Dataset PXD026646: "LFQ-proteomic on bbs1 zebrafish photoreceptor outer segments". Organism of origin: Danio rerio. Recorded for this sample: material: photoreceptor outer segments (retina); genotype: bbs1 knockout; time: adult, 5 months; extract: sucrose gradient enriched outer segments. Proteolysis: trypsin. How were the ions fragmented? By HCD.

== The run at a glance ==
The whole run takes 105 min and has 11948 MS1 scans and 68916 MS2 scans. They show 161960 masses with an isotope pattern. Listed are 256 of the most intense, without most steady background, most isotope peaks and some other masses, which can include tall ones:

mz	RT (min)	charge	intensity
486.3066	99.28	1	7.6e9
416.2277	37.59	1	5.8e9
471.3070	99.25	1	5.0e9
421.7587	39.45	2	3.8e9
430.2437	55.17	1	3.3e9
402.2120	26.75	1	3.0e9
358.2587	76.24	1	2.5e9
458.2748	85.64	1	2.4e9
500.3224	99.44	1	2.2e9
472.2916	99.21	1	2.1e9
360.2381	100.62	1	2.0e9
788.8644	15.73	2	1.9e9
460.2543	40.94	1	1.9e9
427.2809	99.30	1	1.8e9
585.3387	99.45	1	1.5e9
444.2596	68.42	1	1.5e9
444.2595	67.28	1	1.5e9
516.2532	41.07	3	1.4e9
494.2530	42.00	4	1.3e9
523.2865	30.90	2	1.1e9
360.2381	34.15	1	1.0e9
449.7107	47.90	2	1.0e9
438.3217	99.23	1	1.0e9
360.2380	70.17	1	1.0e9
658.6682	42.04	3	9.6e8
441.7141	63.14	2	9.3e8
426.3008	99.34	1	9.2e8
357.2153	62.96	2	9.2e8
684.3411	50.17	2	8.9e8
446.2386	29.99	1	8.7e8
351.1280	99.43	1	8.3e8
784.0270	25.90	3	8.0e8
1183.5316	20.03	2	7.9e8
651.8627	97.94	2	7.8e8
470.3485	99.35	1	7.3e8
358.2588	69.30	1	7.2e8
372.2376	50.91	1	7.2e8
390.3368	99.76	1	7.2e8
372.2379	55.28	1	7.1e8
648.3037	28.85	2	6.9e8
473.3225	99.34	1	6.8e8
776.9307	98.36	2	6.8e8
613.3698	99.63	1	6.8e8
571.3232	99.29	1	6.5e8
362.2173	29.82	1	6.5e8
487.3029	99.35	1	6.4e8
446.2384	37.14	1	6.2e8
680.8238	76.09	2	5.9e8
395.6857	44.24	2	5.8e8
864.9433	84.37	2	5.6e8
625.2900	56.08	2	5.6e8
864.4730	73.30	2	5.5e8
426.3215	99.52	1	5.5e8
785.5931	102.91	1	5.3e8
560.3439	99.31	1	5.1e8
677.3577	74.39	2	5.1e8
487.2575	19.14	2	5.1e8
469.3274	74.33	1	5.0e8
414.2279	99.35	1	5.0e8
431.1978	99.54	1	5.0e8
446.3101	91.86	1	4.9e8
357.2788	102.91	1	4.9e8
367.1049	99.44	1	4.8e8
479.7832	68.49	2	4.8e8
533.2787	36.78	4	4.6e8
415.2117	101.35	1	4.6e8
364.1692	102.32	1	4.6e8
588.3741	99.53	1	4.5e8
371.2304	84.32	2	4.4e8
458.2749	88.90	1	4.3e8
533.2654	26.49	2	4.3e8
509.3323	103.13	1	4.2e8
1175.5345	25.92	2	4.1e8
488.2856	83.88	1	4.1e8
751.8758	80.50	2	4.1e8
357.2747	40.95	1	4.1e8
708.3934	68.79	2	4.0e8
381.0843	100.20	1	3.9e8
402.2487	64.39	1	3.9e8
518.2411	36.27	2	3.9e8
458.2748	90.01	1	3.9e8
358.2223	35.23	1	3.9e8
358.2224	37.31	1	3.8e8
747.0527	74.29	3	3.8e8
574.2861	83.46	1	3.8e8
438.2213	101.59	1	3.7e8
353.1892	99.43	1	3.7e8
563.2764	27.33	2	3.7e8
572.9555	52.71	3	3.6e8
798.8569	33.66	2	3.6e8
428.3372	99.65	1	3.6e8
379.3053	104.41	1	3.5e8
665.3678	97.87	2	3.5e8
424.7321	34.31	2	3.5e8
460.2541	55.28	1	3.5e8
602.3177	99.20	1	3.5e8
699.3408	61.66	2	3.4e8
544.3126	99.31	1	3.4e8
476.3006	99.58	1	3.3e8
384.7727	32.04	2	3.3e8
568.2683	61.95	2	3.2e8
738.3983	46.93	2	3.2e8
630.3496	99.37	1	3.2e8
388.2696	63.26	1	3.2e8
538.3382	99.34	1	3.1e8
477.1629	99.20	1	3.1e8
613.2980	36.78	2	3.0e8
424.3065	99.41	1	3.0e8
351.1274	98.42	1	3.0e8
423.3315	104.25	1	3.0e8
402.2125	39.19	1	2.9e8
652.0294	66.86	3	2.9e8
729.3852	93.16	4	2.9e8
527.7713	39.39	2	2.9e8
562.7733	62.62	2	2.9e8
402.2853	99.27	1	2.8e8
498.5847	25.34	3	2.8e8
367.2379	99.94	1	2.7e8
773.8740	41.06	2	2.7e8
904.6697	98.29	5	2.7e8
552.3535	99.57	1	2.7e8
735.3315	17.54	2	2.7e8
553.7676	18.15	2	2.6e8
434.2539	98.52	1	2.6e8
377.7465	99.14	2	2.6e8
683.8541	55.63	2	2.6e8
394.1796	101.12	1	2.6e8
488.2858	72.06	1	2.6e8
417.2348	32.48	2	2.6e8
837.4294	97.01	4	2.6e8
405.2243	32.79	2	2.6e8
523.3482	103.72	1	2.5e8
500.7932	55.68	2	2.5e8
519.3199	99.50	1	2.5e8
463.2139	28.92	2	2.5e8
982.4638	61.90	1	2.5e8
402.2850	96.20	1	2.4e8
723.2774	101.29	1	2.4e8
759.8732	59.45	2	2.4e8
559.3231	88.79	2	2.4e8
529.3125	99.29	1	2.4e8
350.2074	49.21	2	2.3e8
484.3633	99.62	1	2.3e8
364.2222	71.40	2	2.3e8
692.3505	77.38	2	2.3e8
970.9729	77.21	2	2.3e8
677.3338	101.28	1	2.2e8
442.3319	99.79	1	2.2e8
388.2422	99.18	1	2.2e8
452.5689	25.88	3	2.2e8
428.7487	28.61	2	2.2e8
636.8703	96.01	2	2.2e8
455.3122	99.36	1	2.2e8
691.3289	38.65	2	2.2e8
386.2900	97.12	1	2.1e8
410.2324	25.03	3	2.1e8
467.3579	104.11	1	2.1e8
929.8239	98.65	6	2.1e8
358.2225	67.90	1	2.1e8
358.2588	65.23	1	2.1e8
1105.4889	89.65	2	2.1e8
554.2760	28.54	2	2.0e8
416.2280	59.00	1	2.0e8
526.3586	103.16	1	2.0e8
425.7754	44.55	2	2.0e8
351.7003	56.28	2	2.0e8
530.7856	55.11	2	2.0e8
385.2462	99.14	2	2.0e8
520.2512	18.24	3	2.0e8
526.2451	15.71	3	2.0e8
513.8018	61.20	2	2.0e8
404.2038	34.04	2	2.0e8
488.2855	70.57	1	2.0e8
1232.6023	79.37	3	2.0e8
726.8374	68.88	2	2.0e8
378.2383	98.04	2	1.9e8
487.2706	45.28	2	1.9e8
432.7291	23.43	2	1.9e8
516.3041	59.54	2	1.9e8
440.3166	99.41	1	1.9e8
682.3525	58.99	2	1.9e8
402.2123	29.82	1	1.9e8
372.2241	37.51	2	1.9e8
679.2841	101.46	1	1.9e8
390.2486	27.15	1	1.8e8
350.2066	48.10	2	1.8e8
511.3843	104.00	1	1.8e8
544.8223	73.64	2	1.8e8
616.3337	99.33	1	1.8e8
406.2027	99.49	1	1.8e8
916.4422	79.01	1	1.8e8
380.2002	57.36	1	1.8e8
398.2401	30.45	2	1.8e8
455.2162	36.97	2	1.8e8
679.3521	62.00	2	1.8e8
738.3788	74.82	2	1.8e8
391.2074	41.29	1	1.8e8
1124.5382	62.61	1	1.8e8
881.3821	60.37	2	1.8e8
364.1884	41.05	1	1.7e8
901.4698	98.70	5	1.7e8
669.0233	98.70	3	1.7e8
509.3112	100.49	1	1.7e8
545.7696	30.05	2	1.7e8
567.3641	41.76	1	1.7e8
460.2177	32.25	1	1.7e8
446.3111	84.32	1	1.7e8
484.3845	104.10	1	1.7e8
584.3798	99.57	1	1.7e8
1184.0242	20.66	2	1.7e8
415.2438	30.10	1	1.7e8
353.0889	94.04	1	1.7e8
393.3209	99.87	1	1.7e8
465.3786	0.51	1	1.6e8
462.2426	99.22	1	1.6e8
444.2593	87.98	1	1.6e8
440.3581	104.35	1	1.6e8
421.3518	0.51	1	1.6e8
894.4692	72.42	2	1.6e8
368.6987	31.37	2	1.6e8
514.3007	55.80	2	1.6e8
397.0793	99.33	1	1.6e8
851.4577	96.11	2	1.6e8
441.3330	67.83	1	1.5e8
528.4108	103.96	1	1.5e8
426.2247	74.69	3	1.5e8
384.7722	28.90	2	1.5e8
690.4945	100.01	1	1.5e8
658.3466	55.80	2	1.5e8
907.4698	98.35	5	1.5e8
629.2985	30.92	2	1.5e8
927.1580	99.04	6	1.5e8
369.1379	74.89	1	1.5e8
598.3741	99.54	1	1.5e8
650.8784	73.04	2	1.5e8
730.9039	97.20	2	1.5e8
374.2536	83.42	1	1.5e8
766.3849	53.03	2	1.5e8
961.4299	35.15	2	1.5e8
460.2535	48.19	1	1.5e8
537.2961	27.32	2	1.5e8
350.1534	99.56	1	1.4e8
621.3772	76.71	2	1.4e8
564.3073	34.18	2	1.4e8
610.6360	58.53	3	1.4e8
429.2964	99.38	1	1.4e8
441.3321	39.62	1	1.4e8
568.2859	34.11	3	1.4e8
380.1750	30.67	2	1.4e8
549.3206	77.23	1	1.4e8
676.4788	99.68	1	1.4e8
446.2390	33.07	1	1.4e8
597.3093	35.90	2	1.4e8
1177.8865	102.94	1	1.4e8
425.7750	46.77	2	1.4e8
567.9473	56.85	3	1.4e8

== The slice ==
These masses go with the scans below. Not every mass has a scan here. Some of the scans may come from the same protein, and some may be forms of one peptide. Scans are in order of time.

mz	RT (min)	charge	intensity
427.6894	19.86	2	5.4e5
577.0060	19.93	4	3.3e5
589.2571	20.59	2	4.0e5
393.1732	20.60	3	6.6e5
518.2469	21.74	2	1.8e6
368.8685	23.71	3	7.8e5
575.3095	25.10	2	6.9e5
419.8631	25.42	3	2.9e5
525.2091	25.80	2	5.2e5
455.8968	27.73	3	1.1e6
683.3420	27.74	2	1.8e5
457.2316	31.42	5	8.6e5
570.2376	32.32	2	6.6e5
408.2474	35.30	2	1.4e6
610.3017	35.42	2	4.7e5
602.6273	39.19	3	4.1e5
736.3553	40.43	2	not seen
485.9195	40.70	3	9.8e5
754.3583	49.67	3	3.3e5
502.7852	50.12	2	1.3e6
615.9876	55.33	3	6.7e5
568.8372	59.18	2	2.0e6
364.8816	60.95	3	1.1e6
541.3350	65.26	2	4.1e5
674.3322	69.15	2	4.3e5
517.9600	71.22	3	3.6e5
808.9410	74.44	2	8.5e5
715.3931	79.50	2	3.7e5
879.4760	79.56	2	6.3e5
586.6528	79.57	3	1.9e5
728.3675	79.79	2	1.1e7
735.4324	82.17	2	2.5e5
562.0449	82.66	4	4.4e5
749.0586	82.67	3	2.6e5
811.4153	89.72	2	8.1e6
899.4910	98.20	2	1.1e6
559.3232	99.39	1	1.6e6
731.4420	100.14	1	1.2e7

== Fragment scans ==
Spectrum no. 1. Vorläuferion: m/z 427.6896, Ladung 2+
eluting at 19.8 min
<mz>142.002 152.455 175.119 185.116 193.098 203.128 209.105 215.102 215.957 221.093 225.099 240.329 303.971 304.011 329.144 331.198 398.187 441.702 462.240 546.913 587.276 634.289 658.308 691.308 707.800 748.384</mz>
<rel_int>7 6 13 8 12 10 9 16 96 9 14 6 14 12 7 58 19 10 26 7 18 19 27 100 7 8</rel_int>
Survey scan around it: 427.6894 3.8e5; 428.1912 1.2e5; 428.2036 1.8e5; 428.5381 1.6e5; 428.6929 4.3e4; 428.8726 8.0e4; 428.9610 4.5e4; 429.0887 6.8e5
Best candidate: YGGDMPSK (confidence 99%)
Peak annotations: a2 at 193.10, b2 at 221.09, y3 at 331.20, y4 at 462.24, y6 at 634.29, y7 at 691.31

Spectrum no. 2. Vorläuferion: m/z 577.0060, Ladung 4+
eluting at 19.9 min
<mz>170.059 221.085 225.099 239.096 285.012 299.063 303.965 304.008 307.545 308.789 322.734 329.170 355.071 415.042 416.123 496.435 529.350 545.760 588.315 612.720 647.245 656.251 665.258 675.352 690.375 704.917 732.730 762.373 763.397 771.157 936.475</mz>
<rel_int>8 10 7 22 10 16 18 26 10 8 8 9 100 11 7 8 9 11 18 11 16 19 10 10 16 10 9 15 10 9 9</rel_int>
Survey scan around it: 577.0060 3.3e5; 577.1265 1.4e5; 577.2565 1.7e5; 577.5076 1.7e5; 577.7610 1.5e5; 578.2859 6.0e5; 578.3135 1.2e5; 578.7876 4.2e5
Best candidate: SHM(ox)AEHEESSTSITSSGSTAPR (confidence 60%); or another sequence or form (confidence 40%)
Peak annotations: b2 at 225.10, y7-H2O²⁺ at 329.17, y6 at 588.32, b12-H2O²⁺ at 656.25, b12²⁺ at 665.26, y7 at 675.35, y8 at 762.37

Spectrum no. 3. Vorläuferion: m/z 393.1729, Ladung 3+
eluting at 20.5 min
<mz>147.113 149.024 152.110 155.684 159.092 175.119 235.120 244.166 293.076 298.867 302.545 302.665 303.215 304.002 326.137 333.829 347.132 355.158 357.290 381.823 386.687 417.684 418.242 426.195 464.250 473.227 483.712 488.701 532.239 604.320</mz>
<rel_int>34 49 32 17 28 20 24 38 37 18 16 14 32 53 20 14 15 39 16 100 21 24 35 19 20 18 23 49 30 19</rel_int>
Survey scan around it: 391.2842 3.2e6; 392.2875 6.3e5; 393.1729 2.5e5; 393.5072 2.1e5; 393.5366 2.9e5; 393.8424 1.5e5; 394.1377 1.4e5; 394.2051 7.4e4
Best candidate: NPDC(cam)SWDRK (confidence 99%)
Peak annotations: y1 at 147.11, y2²⁺ at 152.11, Imm-W at 159.09, y4²⁺ at 302.67, y2 at 303.22, y8³⁺ at 355.16, y6-NH3²⁺ at 417.68, y3 at 418.24, y6²⁺ at 426.20, y7²⁺ at 483.71, y8²⁺ at 532.24, y4 at 604.32

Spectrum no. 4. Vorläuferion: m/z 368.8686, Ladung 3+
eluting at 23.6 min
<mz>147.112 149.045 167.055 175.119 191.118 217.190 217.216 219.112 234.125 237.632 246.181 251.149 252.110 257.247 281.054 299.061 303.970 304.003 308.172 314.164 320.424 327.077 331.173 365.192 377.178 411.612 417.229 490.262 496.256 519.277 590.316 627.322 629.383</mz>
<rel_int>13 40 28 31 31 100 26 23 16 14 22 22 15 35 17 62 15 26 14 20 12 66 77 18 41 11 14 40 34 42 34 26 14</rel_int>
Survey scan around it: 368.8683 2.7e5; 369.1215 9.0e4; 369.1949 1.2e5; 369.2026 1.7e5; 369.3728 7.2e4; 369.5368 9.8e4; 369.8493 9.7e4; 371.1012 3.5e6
Best candidate: IHNIHLSDR (confidence 99%)
Peak annotations: y1 at 175.12, b2 at 251.15, b5²⁺ at 308.17, y5²⁺ at 314.16, y8³⁺ at 331.17, b3 at 365.19, y3 at 377.18, y4 at 490.26, y8²⁺ at 496.26, y5 at 627.32

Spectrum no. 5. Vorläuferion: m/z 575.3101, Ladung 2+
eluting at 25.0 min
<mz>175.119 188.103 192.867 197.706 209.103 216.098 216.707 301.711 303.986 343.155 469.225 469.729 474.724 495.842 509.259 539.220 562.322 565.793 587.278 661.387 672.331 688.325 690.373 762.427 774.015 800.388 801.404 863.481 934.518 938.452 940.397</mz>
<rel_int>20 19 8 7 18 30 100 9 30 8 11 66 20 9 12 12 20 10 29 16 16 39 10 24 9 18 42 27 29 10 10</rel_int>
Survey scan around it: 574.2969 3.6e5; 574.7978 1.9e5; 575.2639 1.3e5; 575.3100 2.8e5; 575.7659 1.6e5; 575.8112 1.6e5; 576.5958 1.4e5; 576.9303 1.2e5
Best candidate: NTATTVTVSAGK (confidence 90%)
Peak annotations: a2 at 188.10, b2 at 216.10, y6 at 562.32, y7 at 661.39, y8 at 762.43, y9 at 863.48, y10 at 934.52

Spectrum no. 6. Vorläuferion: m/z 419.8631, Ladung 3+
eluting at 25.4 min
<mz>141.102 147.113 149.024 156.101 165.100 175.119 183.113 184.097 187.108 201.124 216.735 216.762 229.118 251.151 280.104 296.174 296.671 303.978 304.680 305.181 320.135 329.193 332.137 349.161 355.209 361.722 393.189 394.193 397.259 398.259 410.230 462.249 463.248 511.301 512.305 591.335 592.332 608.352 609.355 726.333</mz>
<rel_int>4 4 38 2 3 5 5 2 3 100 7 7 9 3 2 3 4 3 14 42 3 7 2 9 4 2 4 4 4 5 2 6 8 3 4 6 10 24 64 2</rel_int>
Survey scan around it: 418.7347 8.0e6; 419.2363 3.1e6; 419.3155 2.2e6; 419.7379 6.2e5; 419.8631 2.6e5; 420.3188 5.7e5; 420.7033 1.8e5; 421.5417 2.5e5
Best candidate: unassigned

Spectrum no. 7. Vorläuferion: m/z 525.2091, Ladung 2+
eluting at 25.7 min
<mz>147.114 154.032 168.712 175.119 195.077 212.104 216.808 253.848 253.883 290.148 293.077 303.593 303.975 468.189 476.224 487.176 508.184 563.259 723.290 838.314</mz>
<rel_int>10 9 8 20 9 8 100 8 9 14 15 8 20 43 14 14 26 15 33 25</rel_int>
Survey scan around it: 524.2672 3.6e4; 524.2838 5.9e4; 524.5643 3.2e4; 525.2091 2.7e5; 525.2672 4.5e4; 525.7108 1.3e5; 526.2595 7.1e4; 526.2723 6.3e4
Compared with scan 3, this peptide measures about 128.09 Da lighter. Shifted by that mass, divided by the ion's charge: scan 3's y2 to 175.12 (y1 here), y3 to 290.15 (y2 here), y4 to 476.22 (y3 here), y8²⁺ to 468.19 (y7²⁺ here).
Best candidate: NPDC(cam)SWDR (confidence 99%)
Peak annotations: y1 at 175.12, b2-NH3 at 195.08, b2 at 212.10, y2 at 290.15, y7²⁺ at 468.19, y3 at 476.22, y4 at 563.26, y5 at 723.29, y6 at 838.31

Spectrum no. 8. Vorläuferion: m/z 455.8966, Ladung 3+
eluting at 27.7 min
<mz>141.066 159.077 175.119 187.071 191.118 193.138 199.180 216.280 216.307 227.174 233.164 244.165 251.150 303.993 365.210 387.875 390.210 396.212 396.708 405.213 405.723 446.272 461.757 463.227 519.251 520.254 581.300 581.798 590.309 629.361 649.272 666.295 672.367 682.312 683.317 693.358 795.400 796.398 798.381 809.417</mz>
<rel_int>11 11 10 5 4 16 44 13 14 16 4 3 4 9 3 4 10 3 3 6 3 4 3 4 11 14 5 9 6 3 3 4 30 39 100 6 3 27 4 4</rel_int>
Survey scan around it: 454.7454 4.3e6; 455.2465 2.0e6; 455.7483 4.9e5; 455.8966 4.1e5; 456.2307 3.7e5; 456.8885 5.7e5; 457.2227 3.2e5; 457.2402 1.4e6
Best candidate: GEQELHPETAVR (confidence 99%)
Peak annotations: a2 at 159.08, y1 at 175.12, b2 at 187.07, y7-H2O²⁺ at 396.21, y7-NH3²⁺ at 396.71, y7²⁺ at 405.21, y4 at 446.27, y8²⁺ at 461.76, y10-H2O²⁺ at 581.30, y10-NH3²⁺ at 581.80, y10²⁺ at 590.31, y6 at 672.37, y7 at 809.42

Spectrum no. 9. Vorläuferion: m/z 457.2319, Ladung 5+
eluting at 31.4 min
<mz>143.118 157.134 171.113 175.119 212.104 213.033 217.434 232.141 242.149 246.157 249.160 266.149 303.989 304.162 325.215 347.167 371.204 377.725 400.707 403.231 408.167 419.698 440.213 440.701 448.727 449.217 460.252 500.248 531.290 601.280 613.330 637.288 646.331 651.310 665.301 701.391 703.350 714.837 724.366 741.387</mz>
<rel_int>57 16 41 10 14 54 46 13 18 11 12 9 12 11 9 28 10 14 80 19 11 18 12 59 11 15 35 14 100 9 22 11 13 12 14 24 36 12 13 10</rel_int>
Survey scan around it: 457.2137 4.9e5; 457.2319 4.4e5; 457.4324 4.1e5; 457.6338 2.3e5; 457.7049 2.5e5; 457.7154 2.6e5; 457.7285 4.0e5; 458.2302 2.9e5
Best candidate: VGSLDNAHHTPGGGQIQIESHK (confidence 60%); or another sequence or form (confidence 40%)
Peak annotations: y3 at 371.20, y4 at 500.25, y5 at 613.33, b15²⁺ at 714.84, y6-NH3 at 724.37, y6 at 741.39

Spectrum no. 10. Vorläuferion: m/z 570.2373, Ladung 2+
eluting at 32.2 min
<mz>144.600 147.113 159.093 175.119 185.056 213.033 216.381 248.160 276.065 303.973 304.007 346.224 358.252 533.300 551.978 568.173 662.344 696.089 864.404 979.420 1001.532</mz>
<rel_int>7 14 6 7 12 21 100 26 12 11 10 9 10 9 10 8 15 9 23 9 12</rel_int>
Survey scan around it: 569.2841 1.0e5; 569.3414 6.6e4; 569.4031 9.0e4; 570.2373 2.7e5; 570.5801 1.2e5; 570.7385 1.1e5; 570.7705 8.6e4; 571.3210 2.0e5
Best candidate: C(cam)DSDEWVTK (confidence 99%)
Peak annotations: y1 at 147.11, Imm-W at 159.09, y2 at 248.16, b2 at 276.07, y4 at 533.30, y5 at 662.34, y7 at 864.40, y8 at 979.42

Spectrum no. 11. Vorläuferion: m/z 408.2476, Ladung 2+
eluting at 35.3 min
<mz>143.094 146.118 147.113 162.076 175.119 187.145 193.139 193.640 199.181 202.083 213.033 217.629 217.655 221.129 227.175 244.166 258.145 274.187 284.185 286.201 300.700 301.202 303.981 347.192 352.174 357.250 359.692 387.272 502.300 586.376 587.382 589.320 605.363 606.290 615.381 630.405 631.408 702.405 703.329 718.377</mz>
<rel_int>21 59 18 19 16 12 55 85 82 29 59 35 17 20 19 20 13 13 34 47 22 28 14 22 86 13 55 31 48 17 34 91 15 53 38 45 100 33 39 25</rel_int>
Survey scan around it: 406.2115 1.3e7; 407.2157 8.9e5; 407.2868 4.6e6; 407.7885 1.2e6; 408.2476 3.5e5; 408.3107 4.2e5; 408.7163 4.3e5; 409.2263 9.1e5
Best candidate: IILEAEK (confidence 85%); or another sequence or form (confidence 15%)
Peak annotations: y1 at 147.11, a2 at 199.18, b2 at 227.18, y2-H2O at 258.15, y3 at 347.19, y5 at 589.32, y6 at 702.41

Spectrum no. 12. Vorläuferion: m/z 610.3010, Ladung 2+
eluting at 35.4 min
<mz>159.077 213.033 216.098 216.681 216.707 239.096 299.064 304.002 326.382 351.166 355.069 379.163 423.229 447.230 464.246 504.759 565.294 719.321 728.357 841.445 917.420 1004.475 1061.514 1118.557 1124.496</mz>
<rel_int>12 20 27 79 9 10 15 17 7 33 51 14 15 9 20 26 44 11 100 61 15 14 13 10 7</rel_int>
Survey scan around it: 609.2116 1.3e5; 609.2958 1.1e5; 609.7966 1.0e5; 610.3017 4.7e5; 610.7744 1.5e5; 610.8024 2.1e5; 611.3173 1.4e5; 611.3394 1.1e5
Best candidate: TGGYLYTTSTR (confidence 99%)
Peak annotations: b2 at 159.08, b3 at 216.10, a4 at 351.17, b4 at 379.16, y4 at 464.25, y5 at 565.29, y6 at 728.36, y7 at 841.45, y9 at 1061.51, y10 at 1118.56

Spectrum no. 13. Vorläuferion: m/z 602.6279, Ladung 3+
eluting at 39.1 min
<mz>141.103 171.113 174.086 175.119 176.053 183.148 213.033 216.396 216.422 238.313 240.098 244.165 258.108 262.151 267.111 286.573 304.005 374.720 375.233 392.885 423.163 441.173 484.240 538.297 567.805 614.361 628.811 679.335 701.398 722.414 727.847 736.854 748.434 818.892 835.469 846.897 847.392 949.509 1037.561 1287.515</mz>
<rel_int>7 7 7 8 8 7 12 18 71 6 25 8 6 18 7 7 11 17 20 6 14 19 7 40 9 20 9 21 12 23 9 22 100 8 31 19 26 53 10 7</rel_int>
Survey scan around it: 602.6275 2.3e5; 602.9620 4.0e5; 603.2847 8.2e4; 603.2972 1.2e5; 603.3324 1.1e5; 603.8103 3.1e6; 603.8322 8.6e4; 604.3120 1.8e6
Best candidate: LGYDTTSTEHSPAGLTR (confidence 99%)
Peak annotations: b2 at 171.11, y1 at 175.12, y6 at 614.36, y12²⁺ at 628.81, y13²⁺ at 679.34, y7 at 701.40, y14-H2O²⁺ at 727.85, y14²⁺ at 736.85, y16²⁺ at 846.90, y16²⁺ isotope at 847.39

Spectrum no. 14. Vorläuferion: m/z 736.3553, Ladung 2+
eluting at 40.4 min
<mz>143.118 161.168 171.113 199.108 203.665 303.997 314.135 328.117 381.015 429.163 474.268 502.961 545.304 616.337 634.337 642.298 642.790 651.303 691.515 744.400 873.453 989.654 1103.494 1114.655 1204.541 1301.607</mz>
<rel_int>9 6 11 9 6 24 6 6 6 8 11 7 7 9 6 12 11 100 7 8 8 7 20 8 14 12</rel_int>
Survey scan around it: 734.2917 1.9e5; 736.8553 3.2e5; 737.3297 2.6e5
Best candidate: GIPTDDEQAAGLER (confidence 99%)
Peak annotations: a2 at 143.12, b2 at 171.11, int PT at 199.11, int PTD at 314.14, int PTDD at 429.16, y4 at 474.27, y5 at 545.30, y6 at 616.34, y12-H2O²⁺ at 642.30, y12-NH3²⁺ at 642.79, y12²⁺ at 651.30, y7 at 744.40, y8 at 873.45, y10 at 1103.49, y11 at 1204.54, y12 at 1301.61

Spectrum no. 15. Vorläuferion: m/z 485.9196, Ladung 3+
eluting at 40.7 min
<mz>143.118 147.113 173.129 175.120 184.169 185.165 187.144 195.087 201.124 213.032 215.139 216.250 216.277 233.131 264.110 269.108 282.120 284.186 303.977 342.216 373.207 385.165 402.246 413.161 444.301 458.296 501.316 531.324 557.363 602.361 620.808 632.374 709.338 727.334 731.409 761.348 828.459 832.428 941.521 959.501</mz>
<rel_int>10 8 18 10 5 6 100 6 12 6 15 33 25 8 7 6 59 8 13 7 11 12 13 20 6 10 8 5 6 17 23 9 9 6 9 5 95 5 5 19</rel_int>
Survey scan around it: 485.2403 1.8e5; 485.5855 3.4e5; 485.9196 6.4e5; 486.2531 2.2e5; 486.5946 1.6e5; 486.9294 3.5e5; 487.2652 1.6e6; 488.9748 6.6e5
Best candidate: TLSGHMPETVQVR selected as M+1 (confidence 99%)
Peak annotations: int LS-CO at 173.13, y1 at 175.12, a2 at 187.14, int GH at 195.09, int LS at 201.12, b2 at 215.14, int SGH-H2O at 264.11, int HM at 269.11, int SGH at 282.12, y3 at 402.25, int SGHM at 413.16, y4 at 501.32, y5 at 602.36, y11²⁺ at 620.81, y6 at 731.41, y7 at 828.46, y8 at 959.50

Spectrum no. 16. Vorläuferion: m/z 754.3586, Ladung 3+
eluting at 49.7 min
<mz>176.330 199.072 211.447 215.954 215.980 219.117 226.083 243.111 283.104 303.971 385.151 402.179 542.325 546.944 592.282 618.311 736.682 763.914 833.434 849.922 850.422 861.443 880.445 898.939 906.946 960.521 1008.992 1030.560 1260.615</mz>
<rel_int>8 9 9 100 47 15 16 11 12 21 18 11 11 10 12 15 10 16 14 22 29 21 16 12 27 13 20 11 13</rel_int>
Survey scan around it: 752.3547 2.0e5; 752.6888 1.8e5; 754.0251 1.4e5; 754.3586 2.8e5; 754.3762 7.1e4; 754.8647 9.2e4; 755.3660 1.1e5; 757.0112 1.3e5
Best candidate: ENGFNGDLTSGHAVTAEQVSAR selected as M+1 (confidence 90%)
Peak annotations: b2-H2O at 226.08, b3-H2O at 283.10, y15²⁺ at 763.91, y17²⁺ at 849.92, y17²⁺ isotope at 850.42, y8 at 861.44, y18²⁺ at 906.95, y9 at 960.52, y20²⁺ at 1008.99

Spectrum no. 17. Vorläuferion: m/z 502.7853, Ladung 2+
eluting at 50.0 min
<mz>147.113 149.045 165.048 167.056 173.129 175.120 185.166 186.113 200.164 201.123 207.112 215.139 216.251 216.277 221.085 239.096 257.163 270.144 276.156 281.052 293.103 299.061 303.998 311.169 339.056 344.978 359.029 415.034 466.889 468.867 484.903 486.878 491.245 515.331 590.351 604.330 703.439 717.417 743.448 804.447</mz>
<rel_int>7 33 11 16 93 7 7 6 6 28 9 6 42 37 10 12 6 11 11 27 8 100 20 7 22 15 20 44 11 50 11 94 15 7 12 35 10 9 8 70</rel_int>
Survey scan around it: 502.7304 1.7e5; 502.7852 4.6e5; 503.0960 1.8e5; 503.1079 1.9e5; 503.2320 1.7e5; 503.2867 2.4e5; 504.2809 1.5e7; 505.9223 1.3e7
Best candidate: SLSLLSQEK (confidence 99%)
Peak annotations: y1 at 147.11, a2 at 173.13, b2 at 201.12, b3-H2O at 270.14, y2 at 276.16, y4 at 491.25, y5 at 604.33, y6 at 717.42, y7 at 804.45

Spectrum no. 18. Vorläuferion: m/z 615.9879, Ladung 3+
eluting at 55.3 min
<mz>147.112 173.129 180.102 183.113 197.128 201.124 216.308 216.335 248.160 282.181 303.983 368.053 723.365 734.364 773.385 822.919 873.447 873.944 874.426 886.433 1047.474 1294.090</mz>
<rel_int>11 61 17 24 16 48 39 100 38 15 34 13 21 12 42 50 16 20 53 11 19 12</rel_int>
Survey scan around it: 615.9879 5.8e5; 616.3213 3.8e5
Best candidate: VTVTLEEAKPDLDADTK selected as M+1 (confidence 90%)
Peak annotations: y1 at 147.11, a2 at 173.13, b2-H2O at 183.11, b2 at 201.12, y2 at 248.16, b3-H2O at 282.18, y14²⁺ at 773.39, y15²⁺ at 822.92, y16²⁺ at 873.45, y16²⁺ isotope at 873.94, y8 at 874.43

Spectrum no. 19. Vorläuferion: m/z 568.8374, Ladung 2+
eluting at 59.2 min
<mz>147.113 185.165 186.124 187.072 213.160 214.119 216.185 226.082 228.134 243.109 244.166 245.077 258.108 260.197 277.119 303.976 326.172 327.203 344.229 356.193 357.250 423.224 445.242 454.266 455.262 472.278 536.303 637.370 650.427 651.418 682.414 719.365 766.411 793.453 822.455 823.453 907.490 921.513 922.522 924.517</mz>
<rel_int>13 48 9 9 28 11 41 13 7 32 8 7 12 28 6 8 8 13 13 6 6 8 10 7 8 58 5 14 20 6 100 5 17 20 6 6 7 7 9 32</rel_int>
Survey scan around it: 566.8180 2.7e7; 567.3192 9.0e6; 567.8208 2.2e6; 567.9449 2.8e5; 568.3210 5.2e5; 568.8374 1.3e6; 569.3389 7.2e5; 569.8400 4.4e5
Best candidate: VLNQPLPDLK (confidence 99%)
Peak annotations: y1 at 147.11, a2 at 185.17, b2 at 213.16, int LN at 228.13, int NQ at 243.11, y2 at 260.20, int LPD at 326.17, b3 at 327.20, int LNQ at 356.19, int PLPD at 423.22, y4-H2O at 454.27, b4 at 455.26, y4 at 472.28, y6 at 682.41, y7-NH3 at 793.45, y8-NH3 at 907.49, y8 at 924.52

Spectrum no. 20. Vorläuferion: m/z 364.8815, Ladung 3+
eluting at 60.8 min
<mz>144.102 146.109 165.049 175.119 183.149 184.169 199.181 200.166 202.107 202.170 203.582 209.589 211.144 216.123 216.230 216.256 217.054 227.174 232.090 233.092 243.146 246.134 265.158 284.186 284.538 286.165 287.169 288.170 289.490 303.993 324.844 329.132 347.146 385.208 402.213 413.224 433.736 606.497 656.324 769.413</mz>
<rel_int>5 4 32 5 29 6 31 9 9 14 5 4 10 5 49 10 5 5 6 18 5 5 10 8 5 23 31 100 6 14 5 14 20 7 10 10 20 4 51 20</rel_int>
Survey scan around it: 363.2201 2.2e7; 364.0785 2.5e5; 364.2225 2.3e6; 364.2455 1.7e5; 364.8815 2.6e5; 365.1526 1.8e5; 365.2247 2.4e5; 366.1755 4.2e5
Best candidate: ILPLGWHTR (confidence 99%)
Peak annotations: y1 at 175.12, a2 at 199.18, b2 at 227.17, y7³⁺ at 289.49, y6²⁺ at 385.21, y3 at 413.22, y7²⁺ at 433.74, y5 at 656.32, y6 at 769.41

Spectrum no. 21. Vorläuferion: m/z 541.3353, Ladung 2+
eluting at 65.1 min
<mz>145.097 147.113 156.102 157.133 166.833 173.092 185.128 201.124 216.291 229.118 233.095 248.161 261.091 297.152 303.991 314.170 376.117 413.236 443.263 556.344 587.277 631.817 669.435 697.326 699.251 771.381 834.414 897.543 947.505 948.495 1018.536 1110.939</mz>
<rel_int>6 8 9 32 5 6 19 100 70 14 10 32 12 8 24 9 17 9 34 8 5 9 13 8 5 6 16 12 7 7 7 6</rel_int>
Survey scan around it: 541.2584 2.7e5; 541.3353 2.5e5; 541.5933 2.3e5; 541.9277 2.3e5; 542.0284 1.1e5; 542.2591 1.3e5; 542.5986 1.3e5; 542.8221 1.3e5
Best candidate: AIEVILPQAK (confidence 99%)
Peak annotations: y1 at 147.11, a2 at 157.13, b2 at 185.13, y2-NH3 at 201.12, int EV at 229.12, b3 at 314.17, b4 at 413.24, y4 at 443.26, y5 at 556.34, y6 at 669.44, y8 at 897.54

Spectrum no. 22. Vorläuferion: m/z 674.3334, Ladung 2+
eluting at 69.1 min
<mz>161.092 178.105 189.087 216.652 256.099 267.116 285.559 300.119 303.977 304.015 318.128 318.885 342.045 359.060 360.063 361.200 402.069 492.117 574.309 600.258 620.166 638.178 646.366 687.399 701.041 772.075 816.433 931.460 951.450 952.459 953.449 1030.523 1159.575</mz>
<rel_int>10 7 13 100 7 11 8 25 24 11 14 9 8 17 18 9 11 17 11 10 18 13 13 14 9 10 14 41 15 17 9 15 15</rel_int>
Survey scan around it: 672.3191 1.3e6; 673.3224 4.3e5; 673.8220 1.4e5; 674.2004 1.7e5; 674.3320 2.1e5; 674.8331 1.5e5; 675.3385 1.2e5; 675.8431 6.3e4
Best candidate: TSEVDELNVWR (confidence 99%)
Peak annotations: a2 at 161.09, b2 at 189.09, b3-H2O at 300.12, b3 at 318.13, y2 at 361.20, y4 at 574.31, y5 at 687.40, y6 at 816.43, y7 at 931.46, y8 at 1030.52, y9 at 1159.58

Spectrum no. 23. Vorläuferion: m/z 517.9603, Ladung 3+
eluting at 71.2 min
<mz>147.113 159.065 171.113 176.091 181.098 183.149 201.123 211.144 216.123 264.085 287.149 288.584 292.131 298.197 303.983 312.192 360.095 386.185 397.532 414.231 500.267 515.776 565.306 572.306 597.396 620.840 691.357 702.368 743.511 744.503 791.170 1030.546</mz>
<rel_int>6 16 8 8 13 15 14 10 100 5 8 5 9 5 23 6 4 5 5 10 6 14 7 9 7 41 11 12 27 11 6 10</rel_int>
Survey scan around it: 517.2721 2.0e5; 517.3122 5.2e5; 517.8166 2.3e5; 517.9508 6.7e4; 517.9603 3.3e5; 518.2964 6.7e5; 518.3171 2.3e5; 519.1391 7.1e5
Best candidate: TPIPLGSLAHQVYR (confidence 90%)
Peak annotations: a2 at 171.11, b2-H2O at 181.10, b3 at 312.19, y11³⁺ at 414.23, y9²⁺ at 515.78, y4 at 565.31, y10²⁺ at 572.31, y11²⁺ at 620.84, y5 at 702.37, y9 at 1030.55

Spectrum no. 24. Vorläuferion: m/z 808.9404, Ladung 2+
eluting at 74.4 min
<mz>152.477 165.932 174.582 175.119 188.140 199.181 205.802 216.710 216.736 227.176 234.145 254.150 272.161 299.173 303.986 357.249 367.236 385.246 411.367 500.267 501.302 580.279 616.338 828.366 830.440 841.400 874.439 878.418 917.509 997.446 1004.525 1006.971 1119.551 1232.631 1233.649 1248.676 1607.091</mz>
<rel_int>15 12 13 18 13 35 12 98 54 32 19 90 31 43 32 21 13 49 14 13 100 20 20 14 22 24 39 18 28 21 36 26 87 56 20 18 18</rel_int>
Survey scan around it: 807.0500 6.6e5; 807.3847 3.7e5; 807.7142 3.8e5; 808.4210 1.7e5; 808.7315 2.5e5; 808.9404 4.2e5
Best candidate: GTLLIDSSTIDPAVSK (confidence 99%)
Peak annotations: int LL-CO at 199.18, int LL at 227.18, y2 at 234.15, b3-H2O at 254.15, b3 at 272.16, a4 at 357.25, b4-H2O at 367.24, b4 at 385.25, y5 at 501.30, y6 at 616.34, y9 at 917.51, y10 at 1004.53, y11 at 1119.55, y12 at 1232.63

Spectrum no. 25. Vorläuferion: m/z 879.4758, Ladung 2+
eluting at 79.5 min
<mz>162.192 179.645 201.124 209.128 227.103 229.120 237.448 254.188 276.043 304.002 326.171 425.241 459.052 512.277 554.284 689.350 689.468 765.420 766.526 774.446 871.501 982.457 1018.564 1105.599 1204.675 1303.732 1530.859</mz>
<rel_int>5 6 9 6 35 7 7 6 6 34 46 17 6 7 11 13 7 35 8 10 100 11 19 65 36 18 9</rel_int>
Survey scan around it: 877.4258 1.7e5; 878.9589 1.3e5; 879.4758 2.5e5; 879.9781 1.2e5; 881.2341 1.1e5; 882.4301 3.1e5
Best candidate: VEPEVVSFPGQTVTLR (confidence 99%)
Peak annotations: a2 at 201.12, int EP at 227.10, b2 at 229.12, b3 at 326.17, int PEVV at 425.24, b5 at 554.28, y14²⁺ at 765.42, y7 at 774.45, y8 at 871.50, y9 at 1018.56, y10 at 1105.60, y11 at 1204.68, y12 at 1303.73

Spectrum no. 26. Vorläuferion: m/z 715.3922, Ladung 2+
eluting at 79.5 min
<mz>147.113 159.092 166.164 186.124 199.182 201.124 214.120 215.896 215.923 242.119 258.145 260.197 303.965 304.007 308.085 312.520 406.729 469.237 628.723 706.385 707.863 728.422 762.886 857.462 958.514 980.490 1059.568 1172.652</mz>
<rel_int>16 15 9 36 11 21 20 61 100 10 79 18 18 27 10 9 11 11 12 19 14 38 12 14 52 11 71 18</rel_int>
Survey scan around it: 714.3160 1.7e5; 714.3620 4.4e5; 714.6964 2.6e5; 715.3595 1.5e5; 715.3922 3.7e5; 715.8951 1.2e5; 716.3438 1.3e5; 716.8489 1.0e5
Best candidate: SGLLTTEPLEEIK (confidence 99%)
Peak annotations: y1 at 147.11, b3 at 258.15, y2 at 260.20, precursor-H2O²⁺ at 706.39, y6 at 728.42, y7 at 857.46, y8 at 958.51, y9 at 1059.57, y10 at 1172.65

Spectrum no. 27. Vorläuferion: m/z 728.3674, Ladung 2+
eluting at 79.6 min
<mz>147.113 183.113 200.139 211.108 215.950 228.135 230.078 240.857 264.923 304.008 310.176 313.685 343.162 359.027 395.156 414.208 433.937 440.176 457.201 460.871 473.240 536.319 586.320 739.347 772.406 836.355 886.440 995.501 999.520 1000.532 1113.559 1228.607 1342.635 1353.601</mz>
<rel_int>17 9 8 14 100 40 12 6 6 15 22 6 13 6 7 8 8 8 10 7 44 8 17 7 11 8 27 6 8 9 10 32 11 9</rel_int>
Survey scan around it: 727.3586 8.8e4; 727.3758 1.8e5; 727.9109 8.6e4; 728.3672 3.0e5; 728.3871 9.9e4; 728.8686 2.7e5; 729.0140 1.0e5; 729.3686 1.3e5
Best candidate: INDNLNWIYYK (confidence 99%)
Peak annotations: y1 at 147.11, a2 at 200.14, b2-NH3 at 211.11, b2 at 228.14, int ND at 230.08, y2 at 310.18, b3 at 343.16, b4-NH3 at 440.18, b4 at 457.20, y3 at 473.24, y4 at 586.32, y5 at 772.41, y6 at 886.44, y7 at 999.52, y7 isotope at 1000.53, y8 at 1113.56, y9 at 1228.61, y10 at 1342.64

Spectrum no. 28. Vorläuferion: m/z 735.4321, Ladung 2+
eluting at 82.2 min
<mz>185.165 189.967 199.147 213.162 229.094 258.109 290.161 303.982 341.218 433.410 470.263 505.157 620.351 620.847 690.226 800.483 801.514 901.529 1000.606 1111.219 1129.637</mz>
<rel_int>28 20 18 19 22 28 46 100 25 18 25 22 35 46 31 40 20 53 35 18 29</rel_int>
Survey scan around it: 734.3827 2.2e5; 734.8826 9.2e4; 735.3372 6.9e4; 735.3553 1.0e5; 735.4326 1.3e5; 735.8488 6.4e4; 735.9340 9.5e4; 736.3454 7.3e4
Best candidate: IVQEVTAEAVAVLK (confidence 90%)
Peak annotations: a2 at 185.17, b2 at 213.16, int QE at 258.11, b3 at 341.22, b4 at 470.26, y12-H2O²⁺ at 620.35, y12-NH3²⁺ at 620.85, y8 at 800.48, y9 at 901.53, y10 at 1000.61, y11 at 1129.64

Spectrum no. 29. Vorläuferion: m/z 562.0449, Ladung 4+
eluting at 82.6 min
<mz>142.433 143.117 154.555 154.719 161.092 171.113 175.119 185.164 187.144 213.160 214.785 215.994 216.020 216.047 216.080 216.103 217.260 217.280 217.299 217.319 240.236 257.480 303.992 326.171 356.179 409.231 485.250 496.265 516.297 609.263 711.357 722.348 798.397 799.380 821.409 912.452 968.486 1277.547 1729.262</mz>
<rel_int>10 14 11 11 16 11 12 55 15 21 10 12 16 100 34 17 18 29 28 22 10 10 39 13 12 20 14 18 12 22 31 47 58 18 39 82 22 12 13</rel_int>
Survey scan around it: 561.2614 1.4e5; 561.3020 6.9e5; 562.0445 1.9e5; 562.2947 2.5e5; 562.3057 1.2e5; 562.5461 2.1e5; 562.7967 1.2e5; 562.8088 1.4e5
Best candidate: VDHGAEIVIETLGLSGGTSPHR (confidence 90%)
Peak annotations: y1 at 175.12, y7²⁺ at 356.18, y3 at 409.23, y4 at 496.27, b6 at 609.26, y7 at 711.36, b7 at 722.35, y8 at 798.40, b8 at 821.41, y10 at 968.49

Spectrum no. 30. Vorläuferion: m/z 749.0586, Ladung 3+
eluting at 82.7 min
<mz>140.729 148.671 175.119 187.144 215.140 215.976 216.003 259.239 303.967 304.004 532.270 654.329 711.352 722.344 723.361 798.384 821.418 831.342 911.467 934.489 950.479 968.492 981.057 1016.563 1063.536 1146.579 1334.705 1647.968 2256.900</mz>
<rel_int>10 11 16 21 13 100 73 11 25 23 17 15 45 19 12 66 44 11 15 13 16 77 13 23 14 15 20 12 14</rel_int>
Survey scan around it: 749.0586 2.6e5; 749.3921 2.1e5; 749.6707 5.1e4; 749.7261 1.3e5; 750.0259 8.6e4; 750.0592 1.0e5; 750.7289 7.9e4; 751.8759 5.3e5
The same neutral mass as scan 29, at another charge and at about the same time. The peaks in common include that scan's b7, b8, y1, y7, y8 and y10.
Best candidate: VDHGAEIVIETLGLSGGTSPHR (confidence 90%)
Peak annotations: y1 at 175.12, int TL-CO at 187.14, int TL at 215.14, b10²⁺ at 532.27, y6 at 654.33, y7 at 711.35, b7 at 722.34, y8 at 798.38, b8 at 821.42, y9 at 911.47, b9 at 934.49, y10-H2O at 950.48, y10 at 968.49, b10 at 1063.54, b11-H2O at 1146.58, b13 at 1334.71

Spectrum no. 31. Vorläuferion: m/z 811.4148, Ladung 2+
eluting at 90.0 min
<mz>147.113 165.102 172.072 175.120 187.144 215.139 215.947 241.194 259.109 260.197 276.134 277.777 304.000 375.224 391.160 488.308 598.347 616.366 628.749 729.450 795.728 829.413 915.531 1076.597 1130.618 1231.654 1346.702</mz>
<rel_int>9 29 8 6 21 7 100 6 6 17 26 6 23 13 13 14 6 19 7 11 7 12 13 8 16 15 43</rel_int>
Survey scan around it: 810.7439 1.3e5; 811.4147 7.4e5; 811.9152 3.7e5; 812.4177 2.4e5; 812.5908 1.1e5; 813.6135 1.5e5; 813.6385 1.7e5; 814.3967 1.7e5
Best candidate: FQDTSQWLQIDLK (confidence 99%)
Peak annotations: y1 at 147.11, b2-NH3 at 259.11, y2 at 260.20, b2 at 276.13, y3 at 375.22, b3 at 391.16, y4 at 488.31, y5 at 616.37, y6 at 729.45, y7 at 915.53, y9 at 1130.62, y11 at 1346.70

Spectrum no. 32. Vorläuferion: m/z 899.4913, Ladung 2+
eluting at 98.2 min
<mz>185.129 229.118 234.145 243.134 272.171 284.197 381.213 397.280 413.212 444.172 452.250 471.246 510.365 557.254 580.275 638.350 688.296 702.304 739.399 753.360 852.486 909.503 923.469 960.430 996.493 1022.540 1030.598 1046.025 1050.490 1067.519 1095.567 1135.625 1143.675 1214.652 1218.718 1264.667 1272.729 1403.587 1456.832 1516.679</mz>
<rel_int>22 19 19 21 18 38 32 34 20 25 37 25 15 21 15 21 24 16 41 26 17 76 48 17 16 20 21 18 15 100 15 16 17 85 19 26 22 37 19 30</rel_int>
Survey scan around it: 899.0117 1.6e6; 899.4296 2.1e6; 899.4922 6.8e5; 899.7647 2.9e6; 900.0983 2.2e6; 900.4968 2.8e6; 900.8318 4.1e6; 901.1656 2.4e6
Best candidate: EVIELPLTNPELFQR (confidence 35%); or another sequence or form (confidence 65%)
Peak annotations: b2 at 229.12, b4 at 471.25, y10 at 1214.65

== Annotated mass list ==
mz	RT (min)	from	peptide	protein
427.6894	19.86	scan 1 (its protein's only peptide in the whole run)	YGGDMPSK	tstd3 (rests on one peptide)
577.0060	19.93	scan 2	SHM(ox)AEHEESSTSITSSGSTAPR (uncertain)	map2, if the peptide is right
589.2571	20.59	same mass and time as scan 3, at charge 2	NPDC(cam)SWDRK	ndufa4
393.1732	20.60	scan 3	NPDC(cam)SWDRK	ndufa4
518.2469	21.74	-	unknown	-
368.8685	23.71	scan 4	IHNIHLSDR	coa1
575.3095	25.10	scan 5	NTATTVTVSAGK	si:ch73-22o12.1
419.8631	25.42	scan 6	unknown	-
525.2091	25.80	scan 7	NPDC(cam)SWDR	ndufa4
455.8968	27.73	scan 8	GEQELHPETAVR	map2
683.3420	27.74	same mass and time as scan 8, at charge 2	GEQELHPETAVR	map2
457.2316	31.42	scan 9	VGSLDNAHHTPGGGQIQIESHK (uncertain)	map2, if the peptide is right
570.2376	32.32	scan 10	C(cam)DSDEWVTK	rs1a
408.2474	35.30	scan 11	IILEAEK	a variant or close relative of rhebl1
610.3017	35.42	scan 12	TGGYLYTTSTR	coa1
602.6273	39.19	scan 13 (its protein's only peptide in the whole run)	LGYDTTSTEHSPAGLTR	b9d1 (rests on one peptide)
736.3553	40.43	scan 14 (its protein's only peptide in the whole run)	GIPTDDEQAAGLER	cox5b2 (rests on one peptide)
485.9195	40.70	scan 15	TLSGHMPETVQVR selected as M+1	si:ch73-22o12.1
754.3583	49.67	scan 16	ENGFNGDLTSGHAVTAEQVSAR selected as M+1	map2
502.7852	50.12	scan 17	SLSLLSQEK	map2
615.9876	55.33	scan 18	VTVTLEEAKPDLDADTK selected as M+1	map2
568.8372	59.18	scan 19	VLNQPLPDLK	map2
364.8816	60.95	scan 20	ILPLGWHTR	rs1a
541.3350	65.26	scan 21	AIEVILPQAK	map2
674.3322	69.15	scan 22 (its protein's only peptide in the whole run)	TSEVDELNVWR	crp3 (rests on one peptide)
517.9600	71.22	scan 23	TPIPLGSLAHQVYR	hibadha
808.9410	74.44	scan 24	GTLLIDSSTIDPAVSK	hibadha
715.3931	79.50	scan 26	SGLLTTEPLEEIK	map2
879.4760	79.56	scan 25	VEPEVVSFPGQTVTLR	si:ch73-22o12.1
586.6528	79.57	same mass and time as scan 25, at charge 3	VEPEVVSFPGQTVTLR	si:ch73-22o12.1
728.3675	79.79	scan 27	INDNLNWIYYK	rs1a
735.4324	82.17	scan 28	IVQEVTAEAVAVLK	map2
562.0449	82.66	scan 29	VDHGAEIVIETLGLSGGTSPHR	map2
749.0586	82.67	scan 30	VDHGAEIVIETLGLSGGTSPHR	map2
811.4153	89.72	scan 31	FQDTSQWLQIDLK	rs1a
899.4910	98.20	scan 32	EVIELPLTNPELFQR (only a guess)	psmc6, if the peptide is right
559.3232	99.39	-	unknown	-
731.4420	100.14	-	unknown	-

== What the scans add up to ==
- Scans 3 and 7: 2 peptides of Cytochrome c oxidase subunit NDUFA4 (ndufa4, Q6PBH5). These scans cover residues 40-48 of its 82 residues.
- Scans 4 and 12: 2 peptides of Cytochrome c oxidase assembly factor 1 homolog isoform X1 (coa1, A0A8M6Z345). These scans cover residues 64-72 and 92-102 of its 135 residues.
- Scans 5, 15 and 25: 3 peptides of Poliovirus receptor (si:ch73-22o12.1, A0ACD6B5L7). These scans cover residues 25-40, 142-153 and 276-288 of its 505 residues.
- Scans 8, 16, 17, 18, 19, 21, 26, 28, 29 and 30: 9 peptides of Microtubule-associated protein (map2, A0A8M3AW90). These scans cover residues 52-99, 754-763, 794-806, 830-846, 1516-1524, 1545-1554 and 1686-1707 of its 1741 residues. Scans 2 and 9 may belong here too.
- Scans 10, 20, 27 and 31: 4 peptides of Retinoschisin 1a (rs1a, Q6DH01). These scans cover residues 122-134, 148-156, 163-173 and 207-215 of its 230 residues.
- Scans 23 and 24: 2 peptides of 3-hydroxyisobutyrate dehydrogenase (hibadha, Q6DC72). These scans cover residues 119-134 and 291-304 of its 328 residues.